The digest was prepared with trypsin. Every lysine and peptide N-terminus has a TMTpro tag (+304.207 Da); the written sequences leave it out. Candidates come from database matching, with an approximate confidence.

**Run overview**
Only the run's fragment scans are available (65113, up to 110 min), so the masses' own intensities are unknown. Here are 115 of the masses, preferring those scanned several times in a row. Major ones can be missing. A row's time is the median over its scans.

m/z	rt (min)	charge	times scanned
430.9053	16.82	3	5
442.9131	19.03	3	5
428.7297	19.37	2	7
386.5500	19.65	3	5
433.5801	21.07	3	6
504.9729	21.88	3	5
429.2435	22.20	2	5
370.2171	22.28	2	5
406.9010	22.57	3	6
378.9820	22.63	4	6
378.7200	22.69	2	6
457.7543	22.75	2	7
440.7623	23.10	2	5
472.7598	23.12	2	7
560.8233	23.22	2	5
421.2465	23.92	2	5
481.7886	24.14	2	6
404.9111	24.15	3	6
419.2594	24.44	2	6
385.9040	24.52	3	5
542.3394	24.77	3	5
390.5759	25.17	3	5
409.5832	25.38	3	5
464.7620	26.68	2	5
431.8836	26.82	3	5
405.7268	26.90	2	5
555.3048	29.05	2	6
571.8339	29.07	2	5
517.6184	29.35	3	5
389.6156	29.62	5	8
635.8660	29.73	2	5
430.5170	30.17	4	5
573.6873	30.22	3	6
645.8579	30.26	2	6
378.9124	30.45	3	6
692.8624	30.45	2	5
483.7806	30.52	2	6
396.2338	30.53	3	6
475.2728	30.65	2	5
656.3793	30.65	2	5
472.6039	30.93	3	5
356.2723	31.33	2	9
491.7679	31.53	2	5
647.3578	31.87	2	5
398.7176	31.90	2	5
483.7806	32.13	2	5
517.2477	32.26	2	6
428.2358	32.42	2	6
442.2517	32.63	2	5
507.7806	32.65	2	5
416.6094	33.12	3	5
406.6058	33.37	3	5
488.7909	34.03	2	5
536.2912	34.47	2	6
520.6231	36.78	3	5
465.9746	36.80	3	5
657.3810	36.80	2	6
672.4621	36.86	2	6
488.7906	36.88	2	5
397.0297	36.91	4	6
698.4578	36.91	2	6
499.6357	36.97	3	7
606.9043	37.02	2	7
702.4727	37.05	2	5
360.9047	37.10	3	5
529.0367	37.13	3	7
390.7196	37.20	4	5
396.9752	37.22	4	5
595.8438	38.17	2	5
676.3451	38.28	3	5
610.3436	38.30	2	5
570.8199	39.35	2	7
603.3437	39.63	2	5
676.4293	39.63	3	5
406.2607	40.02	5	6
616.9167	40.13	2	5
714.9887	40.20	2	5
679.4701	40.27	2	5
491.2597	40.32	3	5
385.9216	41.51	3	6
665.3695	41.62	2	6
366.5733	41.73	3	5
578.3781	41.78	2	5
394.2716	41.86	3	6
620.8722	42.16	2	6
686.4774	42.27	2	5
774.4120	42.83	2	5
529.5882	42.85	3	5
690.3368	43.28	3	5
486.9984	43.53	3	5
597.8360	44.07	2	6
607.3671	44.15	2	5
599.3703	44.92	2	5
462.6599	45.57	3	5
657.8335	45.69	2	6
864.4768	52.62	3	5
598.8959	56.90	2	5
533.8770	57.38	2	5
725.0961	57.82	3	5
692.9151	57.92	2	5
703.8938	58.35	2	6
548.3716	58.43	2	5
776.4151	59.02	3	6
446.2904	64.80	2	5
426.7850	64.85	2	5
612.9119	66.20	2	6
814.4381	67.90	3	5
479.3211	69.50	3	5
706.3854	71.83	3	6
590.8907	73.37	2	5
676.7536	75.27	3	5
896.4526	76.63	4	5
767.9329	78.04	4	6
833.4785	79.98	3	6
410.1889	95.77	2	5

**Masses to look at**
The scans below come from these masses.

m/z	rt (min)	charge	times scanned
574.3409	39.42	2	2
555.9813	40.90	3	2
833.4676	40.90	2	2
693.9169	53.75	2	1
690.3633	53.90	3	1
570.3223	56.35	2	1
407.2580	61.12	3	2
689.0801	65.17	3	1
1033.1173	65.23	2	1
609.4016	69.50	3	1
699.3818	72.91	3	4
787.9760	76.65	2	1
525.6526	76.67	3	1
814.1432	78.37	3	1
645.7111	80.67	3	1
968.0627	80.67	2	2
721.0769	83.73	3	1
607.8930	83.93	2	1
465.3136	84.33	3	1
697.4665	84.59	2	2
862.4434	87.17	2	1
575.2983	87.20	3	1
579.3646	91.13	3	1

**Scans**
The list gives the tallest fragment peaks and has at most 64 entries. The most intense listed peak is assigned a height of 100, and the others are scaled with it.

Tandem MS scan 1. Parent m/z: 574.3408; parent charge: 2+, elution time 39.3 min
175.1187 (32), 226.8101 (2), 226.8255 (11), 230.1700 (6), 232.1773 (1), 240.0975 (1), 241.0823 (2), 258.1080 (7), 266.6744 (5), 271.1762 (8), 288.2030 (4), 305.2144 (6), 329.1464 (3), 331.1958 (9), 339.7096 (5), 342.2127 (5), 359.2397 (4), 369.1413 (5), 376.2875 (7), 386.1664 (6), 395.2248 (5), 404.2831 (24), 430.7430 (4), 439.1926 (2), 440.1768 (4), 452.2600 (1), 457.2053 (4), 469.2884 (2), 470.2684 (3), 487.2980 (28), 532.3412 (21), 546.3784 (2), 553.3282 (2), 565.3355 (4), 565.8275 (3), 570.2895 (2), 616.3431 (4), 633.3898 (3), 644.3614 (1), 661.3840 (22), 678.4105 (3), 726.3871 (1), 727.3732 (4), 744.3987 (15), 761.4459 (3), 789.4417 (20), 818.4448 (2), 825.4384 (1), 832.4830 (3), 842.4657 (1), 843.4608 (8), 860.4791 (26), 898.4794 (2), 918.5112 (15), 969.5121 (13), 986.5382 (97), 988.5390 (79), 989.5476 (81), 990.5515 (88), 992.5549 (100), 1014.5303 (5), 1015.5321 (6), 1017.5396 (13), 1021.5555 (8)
Candidates, best first:
1. VQEQALR - 99%
Peak assignments:
175.1187,y(1)
487.2980,y(4)
860.4791,b(5)
404.2831,b(1)
661.3840,b(3)
532.3412,b(2)
789.4417,b(4)
744.3987,y(6)
843.4608,b(5)-NH3
271.1762,y(2)-NH3
376.2875,a(1)
305.2144,whole tag
386.1664,internal QEQ
342.2127,y(3)-NH3
616.3431,y(5)
359.2397,y(3)
288.2030,y(2)
457.2053,internal QEQA
727.3732,y(6)-NH3
565.3355,precursor-H2O²⁺
470.2684,y(4)-NH3
761.4459,a(4)
633.3898,a(3)
565.8275,precursor-NH3²⁺
832.4830,a(5)
329.1464,internal EQA
469.2884,y(4)-H2O
726.3871,y(6)-H2O
842.4657,b(5)-H2O
644.3614,b(3)-NH3

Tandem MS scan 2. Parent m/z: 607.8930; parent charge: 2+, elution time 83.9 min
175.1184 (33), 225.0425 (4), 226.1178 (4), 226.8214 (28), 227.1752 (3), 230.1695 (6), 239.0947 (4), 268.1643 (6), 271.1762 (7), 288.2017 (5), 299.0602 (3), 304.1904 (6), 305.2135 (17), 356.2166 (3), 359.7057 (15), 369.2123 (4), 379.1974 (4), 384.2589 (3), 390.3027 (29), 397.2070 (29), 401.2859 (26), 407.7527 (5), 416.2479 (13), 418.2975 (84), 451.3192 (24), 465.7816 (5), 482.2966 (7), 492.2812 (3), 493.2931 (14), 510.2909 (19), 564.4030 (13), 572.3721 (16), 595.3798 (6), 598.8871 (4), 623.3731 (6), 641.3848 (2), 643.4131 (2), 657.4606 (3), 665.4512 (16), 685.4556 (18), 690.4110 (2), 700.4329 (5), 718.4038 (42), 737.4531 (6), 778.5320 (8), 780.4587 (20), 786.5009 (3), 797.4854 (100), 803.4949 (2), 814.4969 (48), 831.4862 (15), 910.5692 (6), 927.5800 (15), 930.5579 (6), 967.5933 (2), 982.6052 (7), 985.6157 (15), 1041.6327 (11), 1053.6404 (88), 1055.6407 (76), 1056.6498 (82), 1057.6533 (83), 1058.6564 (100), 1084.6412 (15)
Candidates, best first:
1. LPGLEILR - 99%
Peak assignments:
797.4854,y(7)
418.2975,b(1)
814.4969,b(5)
175.1184,y(1)
390.3027,a(1)
397.2070,internal PGLE
401.2859,y(3)
780.4587,y(7)-NH3
510.2909,internal PGLEI
685.4556,b(4)
305.2135,whole tag
572.3721,b(3)
927.5800,b(6)
271.1762,y(2)-NH3
623.3731,internal PGLEIL
268.1643,internal PGL
700.4329,y(6)
288.2017,y(2)
598.8871,precursor-H2O²⁺
384.2589,y(3)-NH3
657.4606,a(4)
786.5009,a(5)
356.2166,internal LEI
643.4131,y(5)
Apparently also in the isolation window: TSPQIVLITIK (3+), giving y(1) 451.3192, b(2) 493.2931, y(2) 564.4030, y(3) 665.4512, b(4) 718.4038, y(4) 778.5320, b(5) 831.4862, b(6) 930.5579

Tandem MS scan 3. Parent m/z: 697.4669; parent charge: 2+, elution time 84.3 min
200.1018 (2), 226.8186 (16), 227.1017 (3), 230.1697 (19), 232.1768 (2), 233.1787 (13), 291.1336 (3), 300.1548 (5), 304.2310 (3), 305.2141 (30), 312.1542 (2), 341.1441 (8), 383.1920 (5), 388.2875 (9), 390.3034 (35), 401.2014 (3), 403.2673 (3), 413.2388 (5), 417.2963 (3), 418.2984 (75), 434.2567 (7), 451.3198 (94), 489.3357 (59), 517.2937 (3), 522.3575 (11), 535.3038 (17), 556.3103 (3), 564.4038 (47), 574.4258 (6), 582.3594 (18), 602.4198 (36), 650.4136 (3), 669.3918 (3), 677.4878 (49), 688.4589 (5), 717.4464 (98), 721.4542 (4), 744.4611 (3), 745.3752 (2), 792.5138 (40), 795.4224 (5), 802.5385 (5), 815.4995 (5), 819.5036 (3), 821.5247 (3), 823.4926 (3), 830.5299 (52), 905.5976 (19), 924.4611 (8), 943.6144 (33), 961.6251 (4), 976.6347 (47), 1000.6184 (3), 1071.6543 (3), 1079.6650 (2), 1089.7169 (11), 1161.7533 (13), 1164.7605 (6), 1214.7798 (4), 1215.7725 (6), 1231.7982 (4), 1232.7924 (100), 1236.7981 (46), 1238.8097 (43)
Candidates, best first:
1. IAIDILK - 99%
Peak assignments:
717.4464,b(4)
451.3198,y(1)
418.2984,b(1)
489.3357,b(2)
830.5299,b(5)
677.4878,y(3)
976.6347,y(6)
564.4038,y(2)
792.5138,y(4)
602.4198,b(3)
390.3034,a(1)
943.6144,b(6)
305.2141,whole tag
905.5976,y(5)
574.4258,a(3)
802.5385,a(5)
300.1548,internal AID
413.2388,internal AIDI
688.4589,precursor-H2O²⁺
Apparently also in the isolation window: ETPYEPMPENVEEIVAQAK (4+), giving y(2) 522.3575, b(2) 535.3038, y(3) 650.4136, y(4) 721.4542, b(4) 795.4224, b(5) 924.4611

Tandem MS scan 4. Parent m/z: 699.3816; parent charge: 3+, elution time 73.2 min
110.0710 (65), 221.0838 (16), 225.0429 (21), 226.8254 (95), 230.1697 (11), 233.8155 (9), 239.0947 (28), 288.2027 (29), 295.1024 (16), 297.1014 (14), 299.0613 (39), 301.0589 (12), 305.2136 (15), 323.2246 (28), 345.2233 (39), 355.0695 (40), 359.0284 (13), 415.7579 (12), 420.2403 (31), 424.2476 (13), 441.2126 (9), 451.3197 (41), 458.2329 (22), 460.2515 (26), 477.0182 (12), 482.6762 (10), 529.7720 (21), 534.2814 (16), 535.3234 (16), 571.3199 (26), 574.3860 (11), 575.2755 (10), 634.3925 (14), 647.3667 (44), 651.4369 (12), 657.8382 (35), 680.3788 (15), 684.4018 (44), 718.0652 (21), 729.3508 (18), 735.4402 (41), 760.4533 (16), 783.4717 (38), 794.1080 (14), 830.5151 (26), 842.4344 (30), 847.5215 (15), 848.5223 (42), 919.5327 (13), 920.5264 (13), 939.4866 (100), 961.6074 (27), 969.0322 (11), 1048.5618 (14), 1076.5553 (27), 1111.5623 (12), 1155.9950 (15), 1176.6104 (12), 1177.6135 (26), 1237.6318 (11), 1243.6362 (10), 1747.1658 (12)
Candidates, best first:
1. N[+0.9840]NILSAEEHVIIPADR - 95%
Peak assignments:
110.0710,imm H
647.3667,b(3)
684.4018,y(6)
783.4717,y(7)
420.2403,b(1)
571.3199,y(5)
458.2329,y(4)
534.2814,b(2)
760.4533,b(4)
305.2136,whole tag
1048.5618,precursor²⁺
920.5264,y(8)
1176.6104,b(8)
441.2126,y(4)-NH3

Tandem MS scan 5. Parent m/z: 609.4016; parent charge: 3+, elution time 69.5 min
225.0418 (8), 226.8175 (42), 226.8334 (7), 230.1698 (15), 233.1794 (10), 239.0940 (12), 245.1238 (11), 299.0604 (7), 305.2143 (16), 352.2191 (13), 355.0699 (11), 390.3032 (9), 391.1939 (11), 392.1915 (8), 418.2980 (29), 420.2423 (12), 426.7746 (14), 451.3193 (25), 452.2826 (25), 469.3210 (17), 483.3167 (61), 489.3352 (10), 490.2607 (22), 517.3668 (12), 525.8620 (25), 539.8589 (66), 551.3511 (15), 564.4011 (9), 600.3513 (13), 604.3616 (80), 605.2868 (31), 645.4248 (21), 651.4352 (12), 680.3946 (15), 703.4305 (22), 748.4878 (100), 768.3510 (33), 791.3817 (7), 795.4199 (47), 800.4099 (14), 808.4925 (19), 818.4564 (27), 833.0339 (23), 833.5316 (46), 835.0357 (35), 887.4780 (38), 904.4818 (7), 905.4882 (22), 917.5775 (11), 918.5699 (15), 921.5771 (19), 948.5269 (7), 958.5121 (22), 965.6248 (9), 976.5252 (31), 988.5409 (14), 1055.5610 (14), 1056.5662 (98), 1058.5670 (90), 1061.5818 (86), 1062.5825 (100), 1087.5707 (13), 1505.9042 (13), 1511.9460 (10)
Candidates, best first:
1. DKLIPSLK - 99%
Peak assignments:
748.4878,y(4)
539.8589,b(4)²⁺
483.3167,b(3)²⁺
451.3193,y(1)
305.2143,whole tag
426.7746,b(2)²⁺
420.2423,b(1)
651.4352,y(3)
564.4011,y(2)
965.6248,b(3)
Apparently also in the isolation window: FVEDYTYDVTDR (3+), giving y(3) 391.1939, y(4) 490.2607, b(2) 551.3511, y(5) 605.2868, b(3) 680.3946, y(6) 768.3510, b(4) 795.4199

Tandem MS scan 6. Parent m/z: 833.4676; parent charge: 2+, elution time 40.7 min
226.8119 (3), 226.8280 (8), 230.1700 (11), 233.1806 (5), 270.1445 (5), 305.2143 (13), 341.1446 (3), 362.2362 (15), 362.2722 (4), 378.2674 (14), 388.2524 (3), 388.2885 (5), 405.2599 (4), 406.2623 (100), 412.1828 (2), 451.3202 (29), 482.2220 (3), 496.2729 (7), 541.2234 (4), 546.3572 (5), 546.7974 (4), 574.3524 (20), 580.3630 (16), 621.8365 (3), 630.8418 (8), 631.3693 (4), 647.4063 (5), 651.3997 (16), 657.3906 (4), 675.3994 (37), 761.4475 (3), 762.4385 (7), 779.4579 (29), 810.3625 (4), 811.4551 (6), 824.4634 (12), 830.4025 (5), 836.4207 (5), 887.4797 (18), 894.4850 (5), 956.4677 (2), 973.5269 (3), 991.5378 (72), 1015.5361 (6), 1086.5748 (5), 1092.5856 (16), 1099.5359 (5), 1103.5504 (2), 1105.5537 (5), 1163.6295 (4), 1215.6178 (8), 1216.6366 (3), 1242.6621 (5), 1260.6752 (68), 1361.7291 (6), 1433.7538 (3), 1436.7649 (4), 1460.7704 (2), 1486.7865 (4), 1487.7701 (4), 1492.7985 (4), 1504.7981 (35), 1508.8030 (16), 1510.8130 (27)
Candidates, best first:
1. TPATPDQAEK - 99%
Peak assignments:
406.2623,b(1)
991.5378,y(6)
1260.6752,y(9)
675.3994,b(4)
451.3202,y(1)
779.4579,y(4)
574.3524,b(3)
887.4797,b(6)
651.3997,y(3)
580.3630,y(2)
1092.5856,y(7)
378.2674,a(1)
305.2143,whole tag
824.4634,precursor-H2O²⁺
630.8418,y(9)²⁺
1215.6178,b(9)
762.4385,y(4)-NH3
496.2729,y(6)²⁺
1015.5361,b(7)
1242.6621,y(9)-H2O
1086.5748,b(8)
647.4063,a(4)
546.3572,a(3)
270.1445,internal PAT
894.4850,y(5)
546.7974,y(7)²⁺
657.3906,b(4)-H2O
1163.6295,y(8)
541.2234,internal PDQAE
341.1446,internal PDQ
761.4475,y(4)-H2O
973.5269,y(6)-H2O
621.8365,y(9)-H2O²⁺
482.2220,internal PATPD
412.1828,internal PDQA

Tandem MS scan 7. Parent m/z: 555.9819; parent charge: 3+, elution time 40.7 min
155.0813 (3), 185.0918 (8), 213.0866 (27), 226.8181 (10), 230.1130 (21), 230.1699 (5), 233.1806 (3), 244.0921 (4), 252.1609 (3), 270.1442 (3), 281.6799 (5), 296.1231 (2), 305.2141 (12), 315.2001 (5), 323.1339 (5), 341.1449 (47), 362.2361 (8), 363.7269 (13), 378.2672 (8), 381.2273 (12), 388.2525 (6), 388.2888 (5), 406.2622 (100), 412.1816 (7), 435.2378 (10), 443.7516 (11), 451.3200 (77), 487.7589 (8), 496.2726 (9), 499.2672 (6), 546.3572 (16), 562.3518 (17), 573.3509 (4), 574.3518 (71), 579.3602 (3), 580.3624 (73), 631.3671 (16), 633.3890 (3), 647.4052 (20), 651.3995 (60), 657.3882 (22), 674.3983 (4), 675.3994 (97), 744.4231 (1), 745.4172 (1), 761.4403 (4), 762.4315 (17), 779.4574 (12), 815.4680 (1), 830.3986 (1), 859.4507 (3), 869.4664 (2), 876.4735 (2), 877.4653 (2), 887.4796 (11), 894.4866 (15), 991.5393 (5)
Same neutral mass as scan 6, in a different charge state and at about the same time. The peaks in common include that scan's b(6), y(1), y(2), y(3), y(4), y(5), y(6) and y(6)²⁺.
Candidates, best first:
1. TPATPDQAEK - 99%
Peak assignments:
406.2622,b(1)
675.3994,b(4)
451.3200,y(1)
580.3624,y(2)
574.3518,b(3)
651.3995,y(3)
341.1449,internal PDQ
213.0866,internal PD
657.3882,b(4)-H2O
647.4052,a(4)
762.4315,y(4)-NH3
562.3518,y(2)-H2O
546.3572,a(3)
894.4866,y(5)
381.2273,y(4)-H2O²⁺
305.2141,whole tag
779.4574,y(4)
887.4796,b(6)
496.2726,y(6)²⁺
378.2672,a(1)
185.0918,internal PD-CO
487.7589,y(6)-NH3²⁺
412.1816,internal PDQA
281.6799,y(2)-H2O²⁺
991.5393,y(6)
244.0921,internal DQ
761.4403,y(4)-H2O
633.3890,y(3)-H2O
270.1442,internal PAT
877.4653,y(5)-NH3
876.4735,y(5)-H2O
869.4664,b(6)-H2O

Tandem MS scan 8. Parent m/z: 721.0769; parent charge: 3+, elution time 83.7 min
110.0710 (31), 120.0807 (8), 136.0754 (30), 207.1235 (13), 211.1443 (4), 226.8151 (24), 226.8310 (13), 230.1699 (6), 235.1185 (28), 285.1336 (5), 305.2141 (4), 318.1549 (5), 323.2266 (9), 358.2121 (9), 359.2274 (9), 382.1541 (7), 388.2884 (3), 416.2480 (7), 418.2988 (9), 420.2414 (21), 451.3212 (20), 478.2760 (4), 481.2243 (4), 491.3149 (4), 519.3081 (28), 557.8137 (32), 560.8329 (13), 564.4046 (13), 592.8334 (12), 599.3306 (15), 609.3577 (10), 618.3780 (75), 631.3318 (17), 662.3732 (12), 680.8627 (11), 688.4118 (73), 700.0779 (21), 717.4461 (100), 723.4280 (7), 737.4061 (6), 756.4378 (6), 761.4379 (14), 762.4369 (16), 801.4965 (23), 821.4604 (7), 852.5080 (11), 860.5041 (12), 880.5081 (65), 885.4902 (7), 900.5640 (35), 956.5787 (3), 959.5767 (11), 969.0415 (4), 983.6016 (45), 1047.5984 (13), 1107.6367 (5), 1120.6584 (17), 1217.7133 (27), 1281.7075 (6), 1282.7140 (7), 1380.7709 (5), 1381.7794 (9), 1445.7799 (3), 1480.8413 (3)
Candidates, best first:
1. DVVVYPHM[+15.9949]VIPLFVGR - 99%
Peak assignments:
717.4461,b(4)
618.3780,b(3)
688.4118,y(6)
880.5081,b(5)
983.6016,y(9)-CH4SO
900.5640,y(8)
557.8137,b(7)²⁺
110.0710,imm H
136.0754,imm Y
519.3081,b(2)
235.1185,internal PH
1217.7133,y(11)-CH4SO
801.4965,y(7)
420.2414,b(1)
1120.6584,y(10)-CH4SO
631.3318,b(8)²⁺
207.1235,internal PH-CO
1047.5984,y(9)
560.8329,y(10)-CH4SO²⁺
592.8334,y(10)²⁺
680.8627,b(9)²⁺
852.5080,a(5)
358.2121,internal PLF
1381.7794,y(12)-CH4SO M+1
120.0807,imm F
382.1541,internal PHM[+15.9949]
1282.7140,y(11) M+1
1281.7075,y(11)
737.4061,b(10)²⁺
1380.7709,y(12)-CH4SO
478.2760,y(4)
491.3149,a(2)
481.2243,internal PHM[+15.9949]V
305.2141,whole tag
211.1443,internal IP

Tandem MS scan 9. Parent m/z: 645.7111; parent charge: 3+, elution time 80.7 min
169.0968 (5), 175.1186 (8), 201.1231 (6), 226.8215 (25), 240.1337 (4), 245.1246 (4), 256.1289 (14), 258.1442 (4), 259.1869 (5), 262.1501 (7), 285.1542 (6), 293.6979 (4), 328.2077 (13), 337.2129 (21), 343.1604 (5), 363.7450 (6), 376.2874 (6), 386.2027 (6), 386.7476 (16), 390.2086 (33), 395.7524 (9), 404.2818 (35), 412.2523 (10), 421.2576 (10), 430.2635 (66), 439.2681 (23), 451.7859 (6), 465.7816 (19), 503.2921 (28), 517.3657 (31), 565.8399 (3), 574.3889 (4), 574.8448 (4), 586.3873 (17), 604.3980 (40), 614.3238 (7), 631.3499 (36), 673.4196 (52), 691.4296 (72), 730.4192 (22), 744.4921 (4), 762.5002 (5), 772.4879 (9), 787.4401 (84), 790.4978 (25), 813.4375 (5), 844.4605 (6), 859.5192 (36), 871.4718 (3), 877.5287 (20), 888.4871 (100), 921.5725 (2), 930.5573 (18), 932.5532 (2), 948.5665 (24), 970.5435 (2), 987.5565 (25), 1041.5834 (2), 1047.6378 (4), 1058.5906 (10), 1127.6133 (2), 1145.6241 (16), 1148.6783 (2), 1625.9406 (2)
Candidates, best first:
1. VLSSVSAVTGVQLGASR - 99%
Peak assignments:
888.4871,y(9)
787.4401,y(8)
691.4296,b(4)
673.4196,b(4)-H2O
604.3980,b(3)
631.3499,y(6)
859.5192,b(6)-H2O
404.2818,b(1)
390.2086,y(4)
517.3657,b(2)
503.2921,y(5)
790.4978,b(5)
987.5565,y(10)
948.5665,b(7)
730.4192,y(7)
877.5287,b(6)
930.5573,b(7)-H2O
586.3873,b(3)-H2O
1145.6241,y(12)
1058.5906,y(11)
772.4879,b(5)-H2O
175.1186,y(1)
262.1501,y(2)
614.3238,y(6)-NH3
285.1542,internal GVQ
201.1231,internal LS
376.2874,a(1)
386.2027,internal TGVQ
762.5002,a(5)
258.1442,internal VSA
240.1337,internal VSA-H2O
245.1246,y(2)-NH3
1047.6378,b(8)
1127.6133,y(12)-H2O
1148.6783,b(9)

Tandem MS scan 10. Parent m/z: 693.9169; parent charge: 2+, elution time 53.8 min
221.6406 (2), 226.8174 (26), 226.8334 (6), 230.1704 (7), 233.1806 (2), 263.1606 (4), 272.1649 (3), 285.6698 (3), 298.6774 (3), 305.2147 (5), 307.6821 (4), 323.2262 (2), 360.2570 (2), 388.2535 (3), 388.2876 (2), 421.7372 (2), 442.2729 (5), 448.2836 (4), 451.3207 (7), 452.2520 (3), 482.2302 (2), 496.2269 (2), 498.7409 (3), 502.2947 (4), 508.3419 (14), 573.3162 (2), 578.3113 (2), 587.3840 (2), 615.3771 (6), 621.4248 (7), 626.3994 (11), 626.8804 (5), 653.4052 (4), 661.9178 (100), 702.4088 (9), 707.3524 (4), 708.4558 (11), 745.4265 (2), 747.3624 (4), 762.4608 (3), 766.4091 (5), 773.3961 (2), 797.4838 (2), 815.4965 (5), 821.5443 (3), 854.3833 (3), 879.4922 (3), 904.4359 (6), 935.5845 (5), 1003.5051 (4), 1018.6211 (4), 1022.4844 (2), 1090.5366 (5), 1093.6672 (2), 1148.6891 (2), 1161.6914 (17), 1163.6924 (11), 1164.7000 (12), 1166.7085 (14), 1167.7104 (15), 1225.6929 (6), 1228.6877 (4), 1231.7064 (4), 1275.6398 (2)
Candidates, best first:
1. M[+15.9949]NLSIGK - 90%
Peak assignments:
661.9178,precursor-CH4SO²⁺
508.3419,y(2)
708.4558,y(4)
702.4088,b(4)-CH4SO
621.4248,y(3)
451.3207,y(1)
615.3771,b(3)-CH4SO
766.4091,b(4)
305.2147,whole tag
815.4965,b(5)-CH4SO
935.5845,y(6)
502.2947,b(2)-CH4SO
879.4922,b(5)
452.2520,b(1)
821.5443,y(5)
Apparently also in the isolation window: TGDEM[+15.9949]HSVMEAGPMLR (3+), giving y(5) 573.3162, b(3) 578.3113, b(4) 707.3524, y(7) 773.3961, b(5) 854.3833, y(8) 904.4359, y(9) 1003.5051, y(10) 1090.5366

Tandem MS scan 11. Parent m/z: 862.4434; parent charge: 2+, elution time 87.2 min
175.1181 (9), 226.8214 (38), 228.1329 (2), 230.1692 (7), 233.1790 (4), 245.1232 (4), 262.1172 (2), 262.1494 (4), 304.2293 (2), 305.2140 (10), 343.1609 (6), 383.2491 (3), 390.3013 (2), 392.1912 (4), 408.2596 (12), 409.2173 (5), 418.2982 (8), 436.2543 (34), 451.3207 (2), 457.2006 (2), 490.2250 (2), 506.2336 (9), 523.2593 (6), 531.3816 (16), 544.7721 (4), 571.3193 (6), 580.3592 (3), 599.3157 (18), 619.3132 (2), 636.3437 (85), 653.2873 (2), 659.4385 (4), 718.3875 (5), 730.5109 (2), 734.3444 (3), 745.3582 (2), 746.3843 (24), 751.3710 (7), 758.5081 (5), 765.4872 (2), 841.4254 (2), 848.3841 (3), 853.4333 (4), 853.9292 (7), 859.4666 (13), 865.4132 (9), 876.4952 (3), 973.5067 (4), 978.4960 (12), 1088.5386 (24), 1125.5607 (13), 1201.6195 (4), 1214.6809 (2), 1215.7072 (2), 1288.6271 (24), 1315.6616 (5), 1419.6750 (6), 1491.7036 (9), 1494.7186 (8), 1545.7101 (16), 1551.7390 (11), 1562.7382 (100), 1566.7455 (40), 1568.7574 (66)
Candidates, best first:
1. MYFLNDLNFSR - 99%
Peak assignments:
636.3437,y(5)
436.2543,b(1)
746.3843,b(3)
1088.5386,b(6)
1288.6271,y(10)
599.3157,b(2)
859.4666,b(4)
1125.5607,y(9)
978.4960,y(8)
408.2596,a(1)
305.2140,whole tag
865.4132,y(7)
506.2336,y(4)-NH3
175.1181,y(1)
853.9292,precursor-NH3²⁺
751.3710,y(6)
343.1609,internal LND
523.2593,y(4)
571.3193,a(2)
409.2173,y(3)
1315.6616,b(8)
718.3875,a(3)
262.1494,y(2)
853.4333,precursor-H2O²⁺
973.5067,b(5)
245.1232,y(2)-NH3
392.1912,y(3)-NH3
1201.6195,b(7)
848.3841,y(7)-NH3
734.3444,y(6)-NH3
228.1329,internal LN
490.2250,internal FLND
619.3132,y(5)-NH3
262.1172,internal NF
457.2006,internal NDLN

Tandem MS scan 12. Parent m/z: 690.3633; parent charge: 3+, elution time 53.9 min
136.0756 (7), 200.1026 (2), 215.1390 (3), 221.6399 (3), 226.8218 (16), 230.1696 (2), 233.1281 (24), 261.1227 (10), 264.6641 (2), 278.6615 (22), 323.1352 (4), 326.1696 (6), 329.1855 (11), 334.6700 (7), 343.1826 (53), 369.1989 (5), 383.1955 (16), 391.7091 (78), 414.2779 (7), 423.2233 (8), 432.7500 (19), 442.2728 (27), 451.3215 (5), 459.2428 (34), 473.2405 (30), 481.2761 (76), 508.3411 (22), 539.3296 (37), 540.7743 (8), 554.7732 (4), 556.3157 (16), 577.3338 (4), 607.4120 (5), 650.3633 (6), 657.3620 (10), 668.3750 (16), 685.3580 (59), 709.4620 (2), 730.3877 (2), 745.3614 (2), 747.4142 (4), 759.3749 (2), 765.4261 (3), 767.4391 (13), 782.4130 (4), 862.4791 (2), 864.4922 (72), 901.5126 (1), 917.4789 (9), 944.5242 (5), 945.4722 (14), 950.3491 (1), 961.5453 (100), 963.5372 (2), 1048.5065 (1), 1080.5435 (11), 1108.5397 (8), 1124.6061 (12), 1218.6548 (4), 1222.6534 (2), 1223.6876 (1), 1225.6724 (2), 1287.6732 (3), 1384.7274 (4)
Candidates, best first:
1. HNEPYYPPVEPARPV - 99%
Peak assignments:
961.5453,y(9)
391.7091,b(4)²⁺
481.2761,y(9)²⁺
864.4922,y(8)
685.3580,b(3)
343.1826,b(3)²⁺
539.3296,y(5)
473.2405,b(5)²⁺
442.2728,b(1)
233.1281,internal PY-CO
278.6615,b(2)²⁺
432.7500,y(8)²⁺
668.3750,y(6)
383.1955,b(4)-NH3²⁺
556.3157,b(2)
945.4722,b(5)
767.4391,y(7)
1124.6061,y(10)
1080.5435,a(6)
657.3620,a(3)
261.1227,internal PY
917.4789,a(5)
423.2233,internal PPVE
1108.5397,b(6)
334.6700,b(3)-NH3²⁺
136.0756,imm Y
414.2779,a(1)
650.3633,y(6)-H2O
326.1696,internal PVE
944.5242,y(9)-NH3
1384.7274,y(12)
782.4130,b(4)
554.7732,b(6)²⁺
221.6399,b(1)²⁺
1287.6732,y(11)
215.1390,y(2)

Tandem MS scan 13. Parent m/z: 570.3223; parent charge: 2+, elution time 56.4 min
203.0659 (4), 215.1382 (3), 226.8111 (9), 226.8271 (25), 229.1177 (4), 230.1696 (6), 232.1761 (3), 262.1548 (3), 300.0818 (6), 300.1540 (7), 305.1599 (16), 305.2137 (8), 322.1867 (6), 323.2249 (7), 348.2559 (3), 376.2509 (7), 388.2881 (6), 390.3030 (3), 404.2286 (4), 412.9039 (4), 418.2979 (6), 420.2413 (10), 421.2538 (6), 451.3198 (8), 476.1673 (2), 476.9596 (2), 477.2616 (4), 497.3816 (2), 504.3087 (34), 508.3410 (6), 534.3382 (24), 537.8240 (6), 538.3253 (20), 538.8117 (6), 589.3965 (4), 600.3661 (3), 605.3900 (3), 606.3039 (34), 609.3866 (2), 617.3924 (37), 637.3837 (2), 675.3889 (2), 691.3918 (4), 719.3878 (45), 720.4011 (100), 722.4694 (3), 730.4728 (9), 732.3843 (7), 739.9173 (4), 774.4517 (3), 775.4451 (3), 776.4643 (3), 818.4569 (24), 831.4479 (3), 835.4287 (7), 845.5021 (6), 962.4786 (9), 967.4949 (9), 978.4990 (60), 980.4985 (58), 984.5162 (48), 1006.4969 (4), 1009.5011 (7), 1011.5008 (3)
Candidates, best first:
1. DGEIVFR - 98%
Peak assignments:
720.4011,y(6)
719.3878,b(4)
606.3039,b(3)
818.4569,b(5)
534.3382,y(4)
305.1599,y(2)-NH3
420.2413,b(1)
305.2137,whole tag
300.1540,internal GEI
421.2538,y(3)
322.1867,y(2)
477.2616,b(2)
691.3918,a(4)
404.2286,y(3)-NH3

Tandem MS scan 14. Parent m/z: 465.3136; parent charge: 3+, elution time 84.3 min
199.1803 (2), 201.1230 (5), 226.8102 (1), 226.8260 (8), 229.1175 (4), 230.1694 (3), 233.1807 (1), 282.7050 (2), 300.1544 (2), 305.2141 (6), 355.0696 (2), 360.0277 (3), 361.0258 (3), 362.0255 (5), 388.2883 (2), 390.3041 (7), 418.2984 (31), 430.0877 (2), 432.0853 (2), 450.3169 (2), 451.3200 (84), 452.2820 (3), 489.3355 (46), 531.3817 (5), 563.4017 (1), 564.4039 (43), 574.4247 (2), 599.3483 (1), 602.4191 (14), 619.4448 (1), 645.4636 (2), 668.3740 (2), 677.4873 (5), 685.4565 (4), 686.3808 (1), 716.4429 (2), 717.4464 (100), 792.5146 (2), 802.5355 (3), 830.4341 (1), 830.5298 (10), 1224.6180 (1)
Same neutral mass as scan 3, in a different charge state and at about the same time. The peaks in common include scan 3's b(2), b(3), b(4), b(5), y(1), y(2), y(3) and y(4).
Candidates, best first:
1. IAIDILK - 98%
Peak assignments:
717.4464,b(4)
451.3200,y(1)
489.3355,b(2)
564.4039,y(2)
418.2984,b(1)
602.4191,b(3)
830.5298,b(5)
390.3041,a(1)
305.2141,whole tag
201.1230,internal ID-CO
677.4873,y(3)
229.1175,internal ID
802.5355,a(5)
282.7050,y(2)²⁺
792.5146,y(4)
574.4247,a(3)
300.1544,internal AID

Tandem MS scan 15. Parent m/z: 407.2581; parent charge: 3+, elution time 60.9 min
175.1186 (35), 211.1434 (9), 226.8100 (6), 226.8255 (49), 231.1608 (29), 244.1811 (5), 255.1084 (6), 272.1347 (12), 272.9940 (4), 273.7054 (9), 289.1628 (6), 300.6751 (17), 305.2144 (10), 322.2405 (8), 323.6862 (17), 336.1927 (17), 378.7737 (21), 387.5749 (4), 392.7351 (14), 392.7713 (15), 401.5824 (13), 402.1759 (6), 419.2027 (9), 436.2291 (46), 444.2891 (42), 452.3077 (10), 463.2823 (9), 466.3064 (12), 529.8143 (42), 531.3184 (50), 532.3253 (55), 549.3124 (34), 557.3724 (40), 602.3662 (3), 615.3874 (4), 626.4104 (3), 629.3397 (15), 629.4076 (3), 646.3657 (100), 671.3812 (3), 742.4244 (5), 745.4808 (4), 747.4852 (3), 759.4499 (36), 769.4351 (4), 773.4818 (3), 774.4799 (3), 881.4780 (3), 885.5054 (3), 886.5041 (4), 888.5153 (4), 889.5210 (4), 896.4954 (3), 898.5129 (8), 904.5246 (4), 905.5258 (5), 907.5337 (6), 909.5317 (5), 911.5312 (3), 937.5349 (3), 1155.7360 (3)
Candidates, best first:
1. RLPLFNR - 99%
Peak assignments:
646.3657,y(5)
436.2291,y(3)
557.3724,b(2)-NH3
759.4499,y(6)
175.1186,y(1)
549.3124,y(4)
231.1608,b(1)²⁺
323.6862,y(5)²⁺
392.7713,b(4)²⁺
629.3397,y(5)-NH3
401.5824,precursor-NH3³⁺
466.3064,b(5)²⁺
272.1347,y(2)-NH3
305.2144,whole tag
419.2027,y(3)-NH3
211.1434,internal LP
289.1628,y(2)
742.4244,y(6)-NH3

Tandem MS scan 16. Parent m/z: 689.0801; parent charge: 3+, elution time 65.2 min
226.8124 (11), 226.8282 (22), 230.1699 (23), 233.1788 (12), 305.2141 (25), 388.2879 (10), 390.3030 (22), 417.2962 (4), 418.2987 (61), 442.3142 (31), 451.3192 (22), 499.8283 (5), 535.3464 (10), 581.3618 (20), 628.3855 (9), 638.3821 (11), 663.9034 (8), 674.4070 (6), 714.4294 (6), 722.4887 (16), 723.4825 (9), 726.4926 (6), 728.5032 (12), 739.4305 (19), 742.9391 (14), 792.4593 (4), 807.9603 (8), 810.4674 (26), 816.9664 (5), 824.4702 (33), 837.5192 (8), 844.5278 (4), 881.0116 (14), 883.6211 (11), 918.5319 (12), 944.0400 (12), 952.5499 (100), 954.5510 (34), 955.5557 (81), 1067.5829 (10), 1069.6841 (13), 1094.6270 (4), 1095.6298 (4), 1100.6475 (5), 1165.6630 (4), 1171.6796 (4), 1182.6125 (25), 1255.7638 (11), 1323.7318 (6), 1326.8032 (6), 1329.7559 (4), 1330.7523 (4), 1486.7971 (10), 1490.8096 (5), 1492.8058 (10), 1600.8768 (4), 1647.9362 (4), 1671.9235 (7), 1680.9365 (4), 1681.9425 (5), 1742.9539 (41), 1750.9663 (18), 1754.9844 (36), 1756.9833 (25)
Candidates, best first:
1. IYGTAWADKK - 99%
Peak assignments:
418.2987,b(1)
824.4702,y(9)²⁺
442.3142,y(2)²⁺
810.4674,b(5)
1182.6125,b(8)
305.2141,whole tag
451.3192,y(1)
390.3030,a(1)
581.3618,b(2)
739.4305,b(4)
742.9391,y(8)²⁺
1069.6841,y(4)
1255.7638,y(5)
638.3821,b(3)
883.6211,y(2)
535.3464,y(4)²⁺
1067.5829,b(7)
628.3855,y(5)²⁺
663.9034,y(6)²⁺
807.9603,b(9)²⁺
1326.8032,y(6)
714.4294,y(7)²⁺
499.8283,y(3)²⁺
1647.9362,y(9)
792.4593,b(5)-H2O

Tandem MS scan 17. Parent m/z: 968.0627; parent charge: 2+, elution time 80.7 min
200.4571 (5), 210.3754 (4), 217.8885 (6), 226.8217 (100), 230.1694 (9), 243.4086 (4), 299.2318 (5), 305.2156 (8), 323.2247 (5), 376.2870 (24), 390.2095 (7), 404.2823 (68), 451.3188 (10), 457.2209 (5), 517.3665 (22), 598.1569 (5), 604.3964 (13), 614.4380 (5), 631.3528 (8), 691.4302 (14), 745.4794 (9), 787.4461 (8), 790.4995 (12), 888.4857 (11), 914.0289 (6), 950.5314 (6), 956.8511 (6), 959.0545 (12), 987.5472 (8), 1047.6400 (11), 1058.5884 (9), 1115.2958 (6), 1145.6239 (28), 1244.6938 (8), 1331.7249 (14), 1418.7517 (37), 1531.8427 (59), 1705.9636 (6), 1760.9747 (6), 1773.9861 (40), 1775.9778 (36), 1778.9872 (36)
The same neutral mass as scan 9, at another charge and at about the same time. The peaks in common include that scan's b(8), y(4), y(6), y(8), y(9), y(10), y(11) and y(12).
Candidates, best first:
1. VLSSVSAVTGVQLGASR - 99%
Peak assignments:
404.2823,b(1)
1531.8427,y(16)
1418.7517,y(15)
1145.6239,y(12)
376.2870,a(1)
517.3665,b(2)
1331.7249,y(14)
691.4302,b(4)
604.3964,b(3)
959.0545,precursor-H2O²⁺
790.4995,b(5)
888.4857,y(9)
1047.6400,b(8)
1058.5884,y(11)
787.4461,y(8)
987.5472,y(10)
631.3528,y(6)
1244.6938,y(13)
305.2156,whole tag
390.2095,y(4)

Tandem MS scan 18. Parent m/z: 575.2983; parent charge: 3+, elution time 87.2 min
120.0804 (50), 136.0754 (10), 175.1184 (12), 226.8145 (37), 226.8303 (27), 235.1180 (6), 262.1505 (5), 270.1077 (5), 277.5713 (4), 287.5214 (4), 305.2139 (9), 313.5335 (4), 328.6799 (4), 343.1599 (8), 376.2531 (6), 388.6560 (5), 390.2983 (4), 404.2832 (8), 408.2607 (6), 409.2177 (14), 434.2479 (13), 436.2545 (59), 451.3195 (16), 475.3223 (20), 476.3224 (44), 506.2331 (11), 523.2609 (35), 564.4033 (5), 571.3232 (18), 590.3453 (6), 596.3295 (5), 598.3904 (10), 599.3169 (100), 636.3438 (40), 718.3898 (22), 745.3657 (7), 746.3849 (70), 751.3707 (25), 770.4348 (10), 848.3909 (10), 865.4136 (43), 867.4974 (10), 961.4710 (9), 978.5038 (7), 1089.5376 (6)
Same neutral mass as scan 11, at another charge and at about the same time. Shared peaks include scan 11's y(1), y(2), y(3), y(4), y(5), y(6), y(7) and y(8).
Candidates, best first:
1. MYFLNDLNFSR - 99%
Peak assignments:
599.3169,b(2)
746.3849,b(3)
436.2545,b(1)
120.0804,imm F
865.4136,y(7)
636.3438,y(5)
523.2609,y(4)
751.3707,y(6)
718.3898,a(3)
571.3232,a(2)
409.2177,y(3)
175.1184,y(1)
506.2331,y(4)-NH3
848.3909,y(7)-NH3
136.0754,imm Y
305.2139,whole tag
961.4710,y(8)-NH3
343.1599,internal LND
978.5038,y(8)
408.2607,a(1)
262.1505,y(2)

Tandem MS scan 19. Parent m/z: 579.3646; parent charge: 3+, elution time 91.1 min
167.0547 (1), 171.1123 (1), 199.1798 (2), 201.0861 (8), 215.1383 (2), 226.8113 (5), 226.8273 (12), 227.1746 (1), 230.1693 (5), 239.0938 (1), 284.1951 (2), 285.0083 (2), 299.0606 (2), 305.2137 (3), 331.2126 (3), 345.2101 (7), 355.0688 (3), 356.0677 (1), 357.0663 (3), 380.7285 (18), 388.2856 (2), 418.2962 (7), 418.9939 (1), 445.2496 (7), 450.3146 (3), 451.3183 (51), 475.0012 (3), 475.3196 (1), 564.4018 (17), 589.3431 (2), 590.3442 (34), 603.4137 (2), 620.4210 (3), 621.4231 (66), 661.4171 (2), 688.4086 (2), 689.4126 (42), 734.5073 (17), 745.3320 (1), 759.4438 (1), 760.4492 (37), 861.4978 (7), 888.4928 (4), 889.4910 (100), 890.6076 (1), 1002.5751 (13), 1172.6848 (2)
Candidates, best first:
1. IGDVAEILGIK - 99%
Peak assignments:
889.4910,b(6)
621.4231,y(3)
451.3183,y(1)
689.4126,b(4)
760.4492,b(5)
590.3442,b(3)
734.5073,y(4)
564.4018,y(2)
1002.5751,b(7)
201.0861,internal AE
418.2962,b(1)
861.4978,a(6)
305.2137,whole tag
1172.6848,b(9)
661.4171,a(4)
284.1951,internal ILG
603.4137,y(3)-H2O
199.1798,internal IL-CO
171.1123,internal VA
475.3196,b(2)
227.1746,internal IL

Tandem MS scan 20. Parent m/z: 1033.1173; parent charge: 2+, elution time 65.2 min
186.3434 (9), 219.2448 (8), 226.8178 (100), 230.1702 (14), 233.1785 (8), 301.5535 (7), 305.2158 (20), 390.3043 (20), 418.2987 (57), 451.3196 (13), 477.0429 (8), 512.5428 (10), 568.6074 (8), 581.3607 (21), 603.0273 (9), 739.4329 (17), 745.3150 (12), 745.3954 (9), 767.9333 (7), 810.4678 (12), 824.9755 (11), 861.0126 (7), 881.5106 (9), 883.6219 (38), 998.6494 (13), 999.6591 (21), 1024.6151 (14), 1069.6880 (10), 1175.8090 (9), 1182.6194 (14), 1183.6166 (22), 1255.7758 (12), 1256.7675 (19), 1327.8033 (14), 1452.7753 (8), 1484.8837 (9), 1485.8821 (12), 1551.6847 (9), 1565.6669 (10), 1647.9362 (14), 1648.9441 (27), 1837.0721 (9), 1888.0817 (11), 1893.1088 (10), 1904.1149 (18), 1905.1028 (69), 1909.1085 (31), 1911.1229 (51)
Same neutral mass as scan 16, at another charge and at about the same time. Shared peaks include that scan's b(4), b(5), b(8), y(1), y(2), y(4), y(5) and y(9).
Candidates, best first:
1. IYGTAWADKK - 99%
Peak assignments:
418.2987,b(1)
883.6219,y(2)
1648.9441,y(9) M+1
581.3607,b(2)
390.3043,a(1)
305.2158,whole tag
739.4329,b(4)
1647.9362,y(9)
1182.6194,b(8)
998.6494,y(3)
451.3196,y(1)
810.4678,b(5)
1255.7758,y(5)
1485.8821,y(8) M+1
1069.6880,y(4)
1484.8837,y(8)

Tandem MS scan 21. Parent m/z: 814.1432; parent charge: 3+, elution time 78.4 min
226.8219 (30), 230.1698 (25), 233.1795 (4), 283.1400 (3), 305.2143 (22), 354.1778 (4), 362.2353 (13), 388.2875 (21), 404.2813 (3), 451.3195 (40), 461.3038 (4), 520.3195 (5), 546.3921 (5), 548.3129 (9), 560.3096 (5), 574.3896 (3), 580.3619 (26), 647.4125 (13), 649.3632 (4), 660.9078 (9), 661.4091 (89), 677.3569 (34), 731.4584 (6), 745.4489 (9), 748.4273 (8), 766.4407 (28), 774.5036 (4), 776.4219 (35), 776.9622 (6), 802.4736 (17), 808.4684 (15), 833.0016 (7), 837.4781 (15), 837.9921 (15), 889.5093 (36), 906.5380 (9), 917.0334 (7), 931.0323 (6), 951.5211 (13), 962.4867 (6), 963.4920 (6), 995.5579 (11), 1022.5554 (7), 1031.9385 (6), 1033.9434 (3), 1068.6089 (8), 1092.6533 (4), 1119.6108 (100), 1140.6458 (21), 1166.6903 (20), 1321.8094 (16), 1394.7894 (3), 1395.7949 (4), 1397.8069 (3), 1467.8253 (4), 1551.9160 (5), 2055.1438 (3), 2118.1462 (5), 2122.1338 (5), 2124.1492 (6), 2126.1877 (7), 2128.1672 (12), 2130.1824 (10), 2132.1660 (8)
Candidates, best first:
1. GWEVLKPANAWEK - 99%
Peak assignments:
1119.6108,y(7)
661.4091,b(6)²⁺
451.3195,y(1)
889.5093,b(5)
776.4219,b(4)
677.3569,b(3)
766.4407,y(3)
580.3619,y(2)
305.2143,whole tag
802.4736,b(9)²⁺
1321.8094,b(6)
837.4781,y(4)
837.9921,b(10)²⁺
808.4684,precursor-NH3³⁺
951.5211,y(5)
362.2353,b(1)
995.5579,b(12)²⁺
548.3129,b(2)
745.4489,b(8)²⁺
748.4273,y(3)-H2O
1022.5554,y(6)
833.0016,y(9)²⁺
931.0323,b(11)²⁺
520.3195,a(2)
546.3921,internal LK
1551.9160,y(8)
560.3096,y(7)²⁺
774.5036,internal EVLK
354.1778,internal PANA
649.3632,a(3)
283.1400,internal PAN

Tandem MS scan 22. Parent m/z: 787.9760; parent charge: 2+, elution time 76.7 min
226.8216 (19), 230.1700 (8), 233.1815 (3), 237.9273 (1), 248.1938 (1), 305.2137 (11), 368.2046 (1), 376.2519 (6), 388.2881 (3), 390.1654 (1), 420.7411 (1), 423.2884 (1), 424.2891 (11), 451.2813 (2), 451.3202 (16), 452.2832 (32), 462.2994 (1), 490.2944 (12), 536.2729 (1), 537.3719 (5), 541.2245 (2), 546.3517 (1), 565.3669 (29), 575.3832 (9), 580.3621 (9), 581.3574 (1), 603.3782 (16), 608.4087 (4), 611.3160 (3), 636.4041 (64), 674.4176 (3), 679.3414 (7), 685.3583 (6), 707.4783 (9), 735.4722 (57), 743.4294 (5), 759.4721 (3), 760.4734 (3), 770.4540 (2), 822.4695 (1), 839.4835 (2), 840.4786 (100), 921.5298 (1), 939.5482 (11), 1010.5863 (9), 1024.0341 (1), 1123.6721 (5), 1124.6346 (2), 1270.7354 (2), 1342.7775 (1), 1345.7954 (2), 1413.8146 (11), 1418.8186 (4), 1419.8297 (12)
Candidates, best first:
1. FIAVPYEK - 99%
Peak assignments:
840.4786,y(4)
636.4041,b(3)
735.4722,b(4)
452.2832,b(1)
565.3669,b(2)
451.3202,y(1)
424.2891,a(1)
939.5482,y(5)
305.2137,whole tag
707.4783,a(4)
580.3621,y(2)
1010.5863,y(6)
1123.6721,y(7)
537.3719,a(2)
743.4294,y(3)
608.4087,a(3)
1124.6346,b(7)
921.5298,y(5)-H2O
822.4695,y(4)-H2O
420.7411,y(4)²⁺
390.1654,internal PYE

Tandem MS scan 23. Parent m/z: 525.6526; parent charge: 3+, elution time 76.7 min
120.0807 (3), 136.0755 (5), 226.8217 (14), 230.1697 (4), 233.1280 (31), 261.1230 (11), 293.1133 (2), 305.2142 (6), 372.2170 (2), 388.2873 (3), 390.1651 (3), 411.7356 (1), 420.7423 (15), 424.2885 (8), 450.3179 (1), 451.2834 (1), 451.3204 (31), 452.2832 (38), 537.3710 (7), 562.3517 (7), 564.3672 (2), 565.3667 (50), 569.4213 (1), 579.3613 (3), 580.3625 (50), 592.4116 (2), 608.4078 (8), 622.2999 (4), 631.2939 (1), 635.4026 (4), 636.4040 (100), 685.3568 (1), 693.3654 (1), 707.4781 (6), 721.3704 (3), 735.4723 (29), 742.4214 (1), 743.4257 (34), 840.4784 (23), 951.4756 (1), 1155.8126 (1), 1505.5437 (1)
Same neutral mass as scan 22, in a different charge state and at about the same time. Shared peaks include scan 22's b(2), b(3), b(4), y(1), y(2), y(3), y(4) and y(4)²⁺.
Candidates, best first:
1. FIAVPYEK - 99%
Peak assignments:
636.4040,b(3)
565.3667,b(2)
580.3625,y(2)
452.2832,b(1)
743.4257,y(3)
451.3204,y(1)
233.1280,internal PY-CO
735.4723,b(4)
840.4784,y(4)
420.7423,y(4)²⁺
261.1230,internal PY
424.2885,a(1)
608.4078,a(3)
562.3517,y(2)-H2O
537.3710,a(2)
305.2142,whole tag
707.4781,a(4)
136.0755,imm Y
120.0807,imm F
390.1651,internal PYE
293.1133,internal YE
372.2170,y(3)²⁺
411.7356,y(4)-H2O²⁺

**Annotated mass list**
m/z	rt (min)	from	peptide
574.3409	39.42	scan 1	VQEQALR
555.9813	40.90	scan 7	TPATPDQAEK
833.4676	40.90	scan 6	TPATPDQAEK
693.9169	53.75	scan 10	M[+15.9949]NLSIGK
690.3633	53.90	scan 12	HNEPYYPPVEPARPV
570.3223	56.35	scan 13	DGEIVFR
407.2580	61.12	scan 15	RLPLFNR
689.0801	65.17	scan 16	IYGTAWADKK
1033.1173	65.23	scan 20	IYGTAWADKK
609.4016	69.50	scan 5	DKLIPSLK
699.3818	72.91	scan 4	N[+0.9840]NILSAEEHVIIPADR
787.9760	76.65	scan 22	FIAVPYEK
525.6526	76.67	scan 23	FIAVPYEK
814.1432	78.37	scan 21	GWEVLKPANAWEK
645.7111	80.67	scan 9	VLSSVSAVTGVQLGASR
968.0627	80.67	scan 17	VLSSVSAVTGVQLGASR
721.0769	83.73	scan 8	DVVVYPHM[+15.9949]VIPLFVGR
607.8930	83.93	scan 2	LPGLEILR
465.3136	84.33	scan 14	IAIDILK
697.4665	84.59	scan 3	IAIDILK
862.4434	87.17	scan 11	MYFLNDLNFSR
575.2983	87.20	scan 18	MYFLNDLNFSR
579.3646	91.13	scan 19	IGDVAEILGIK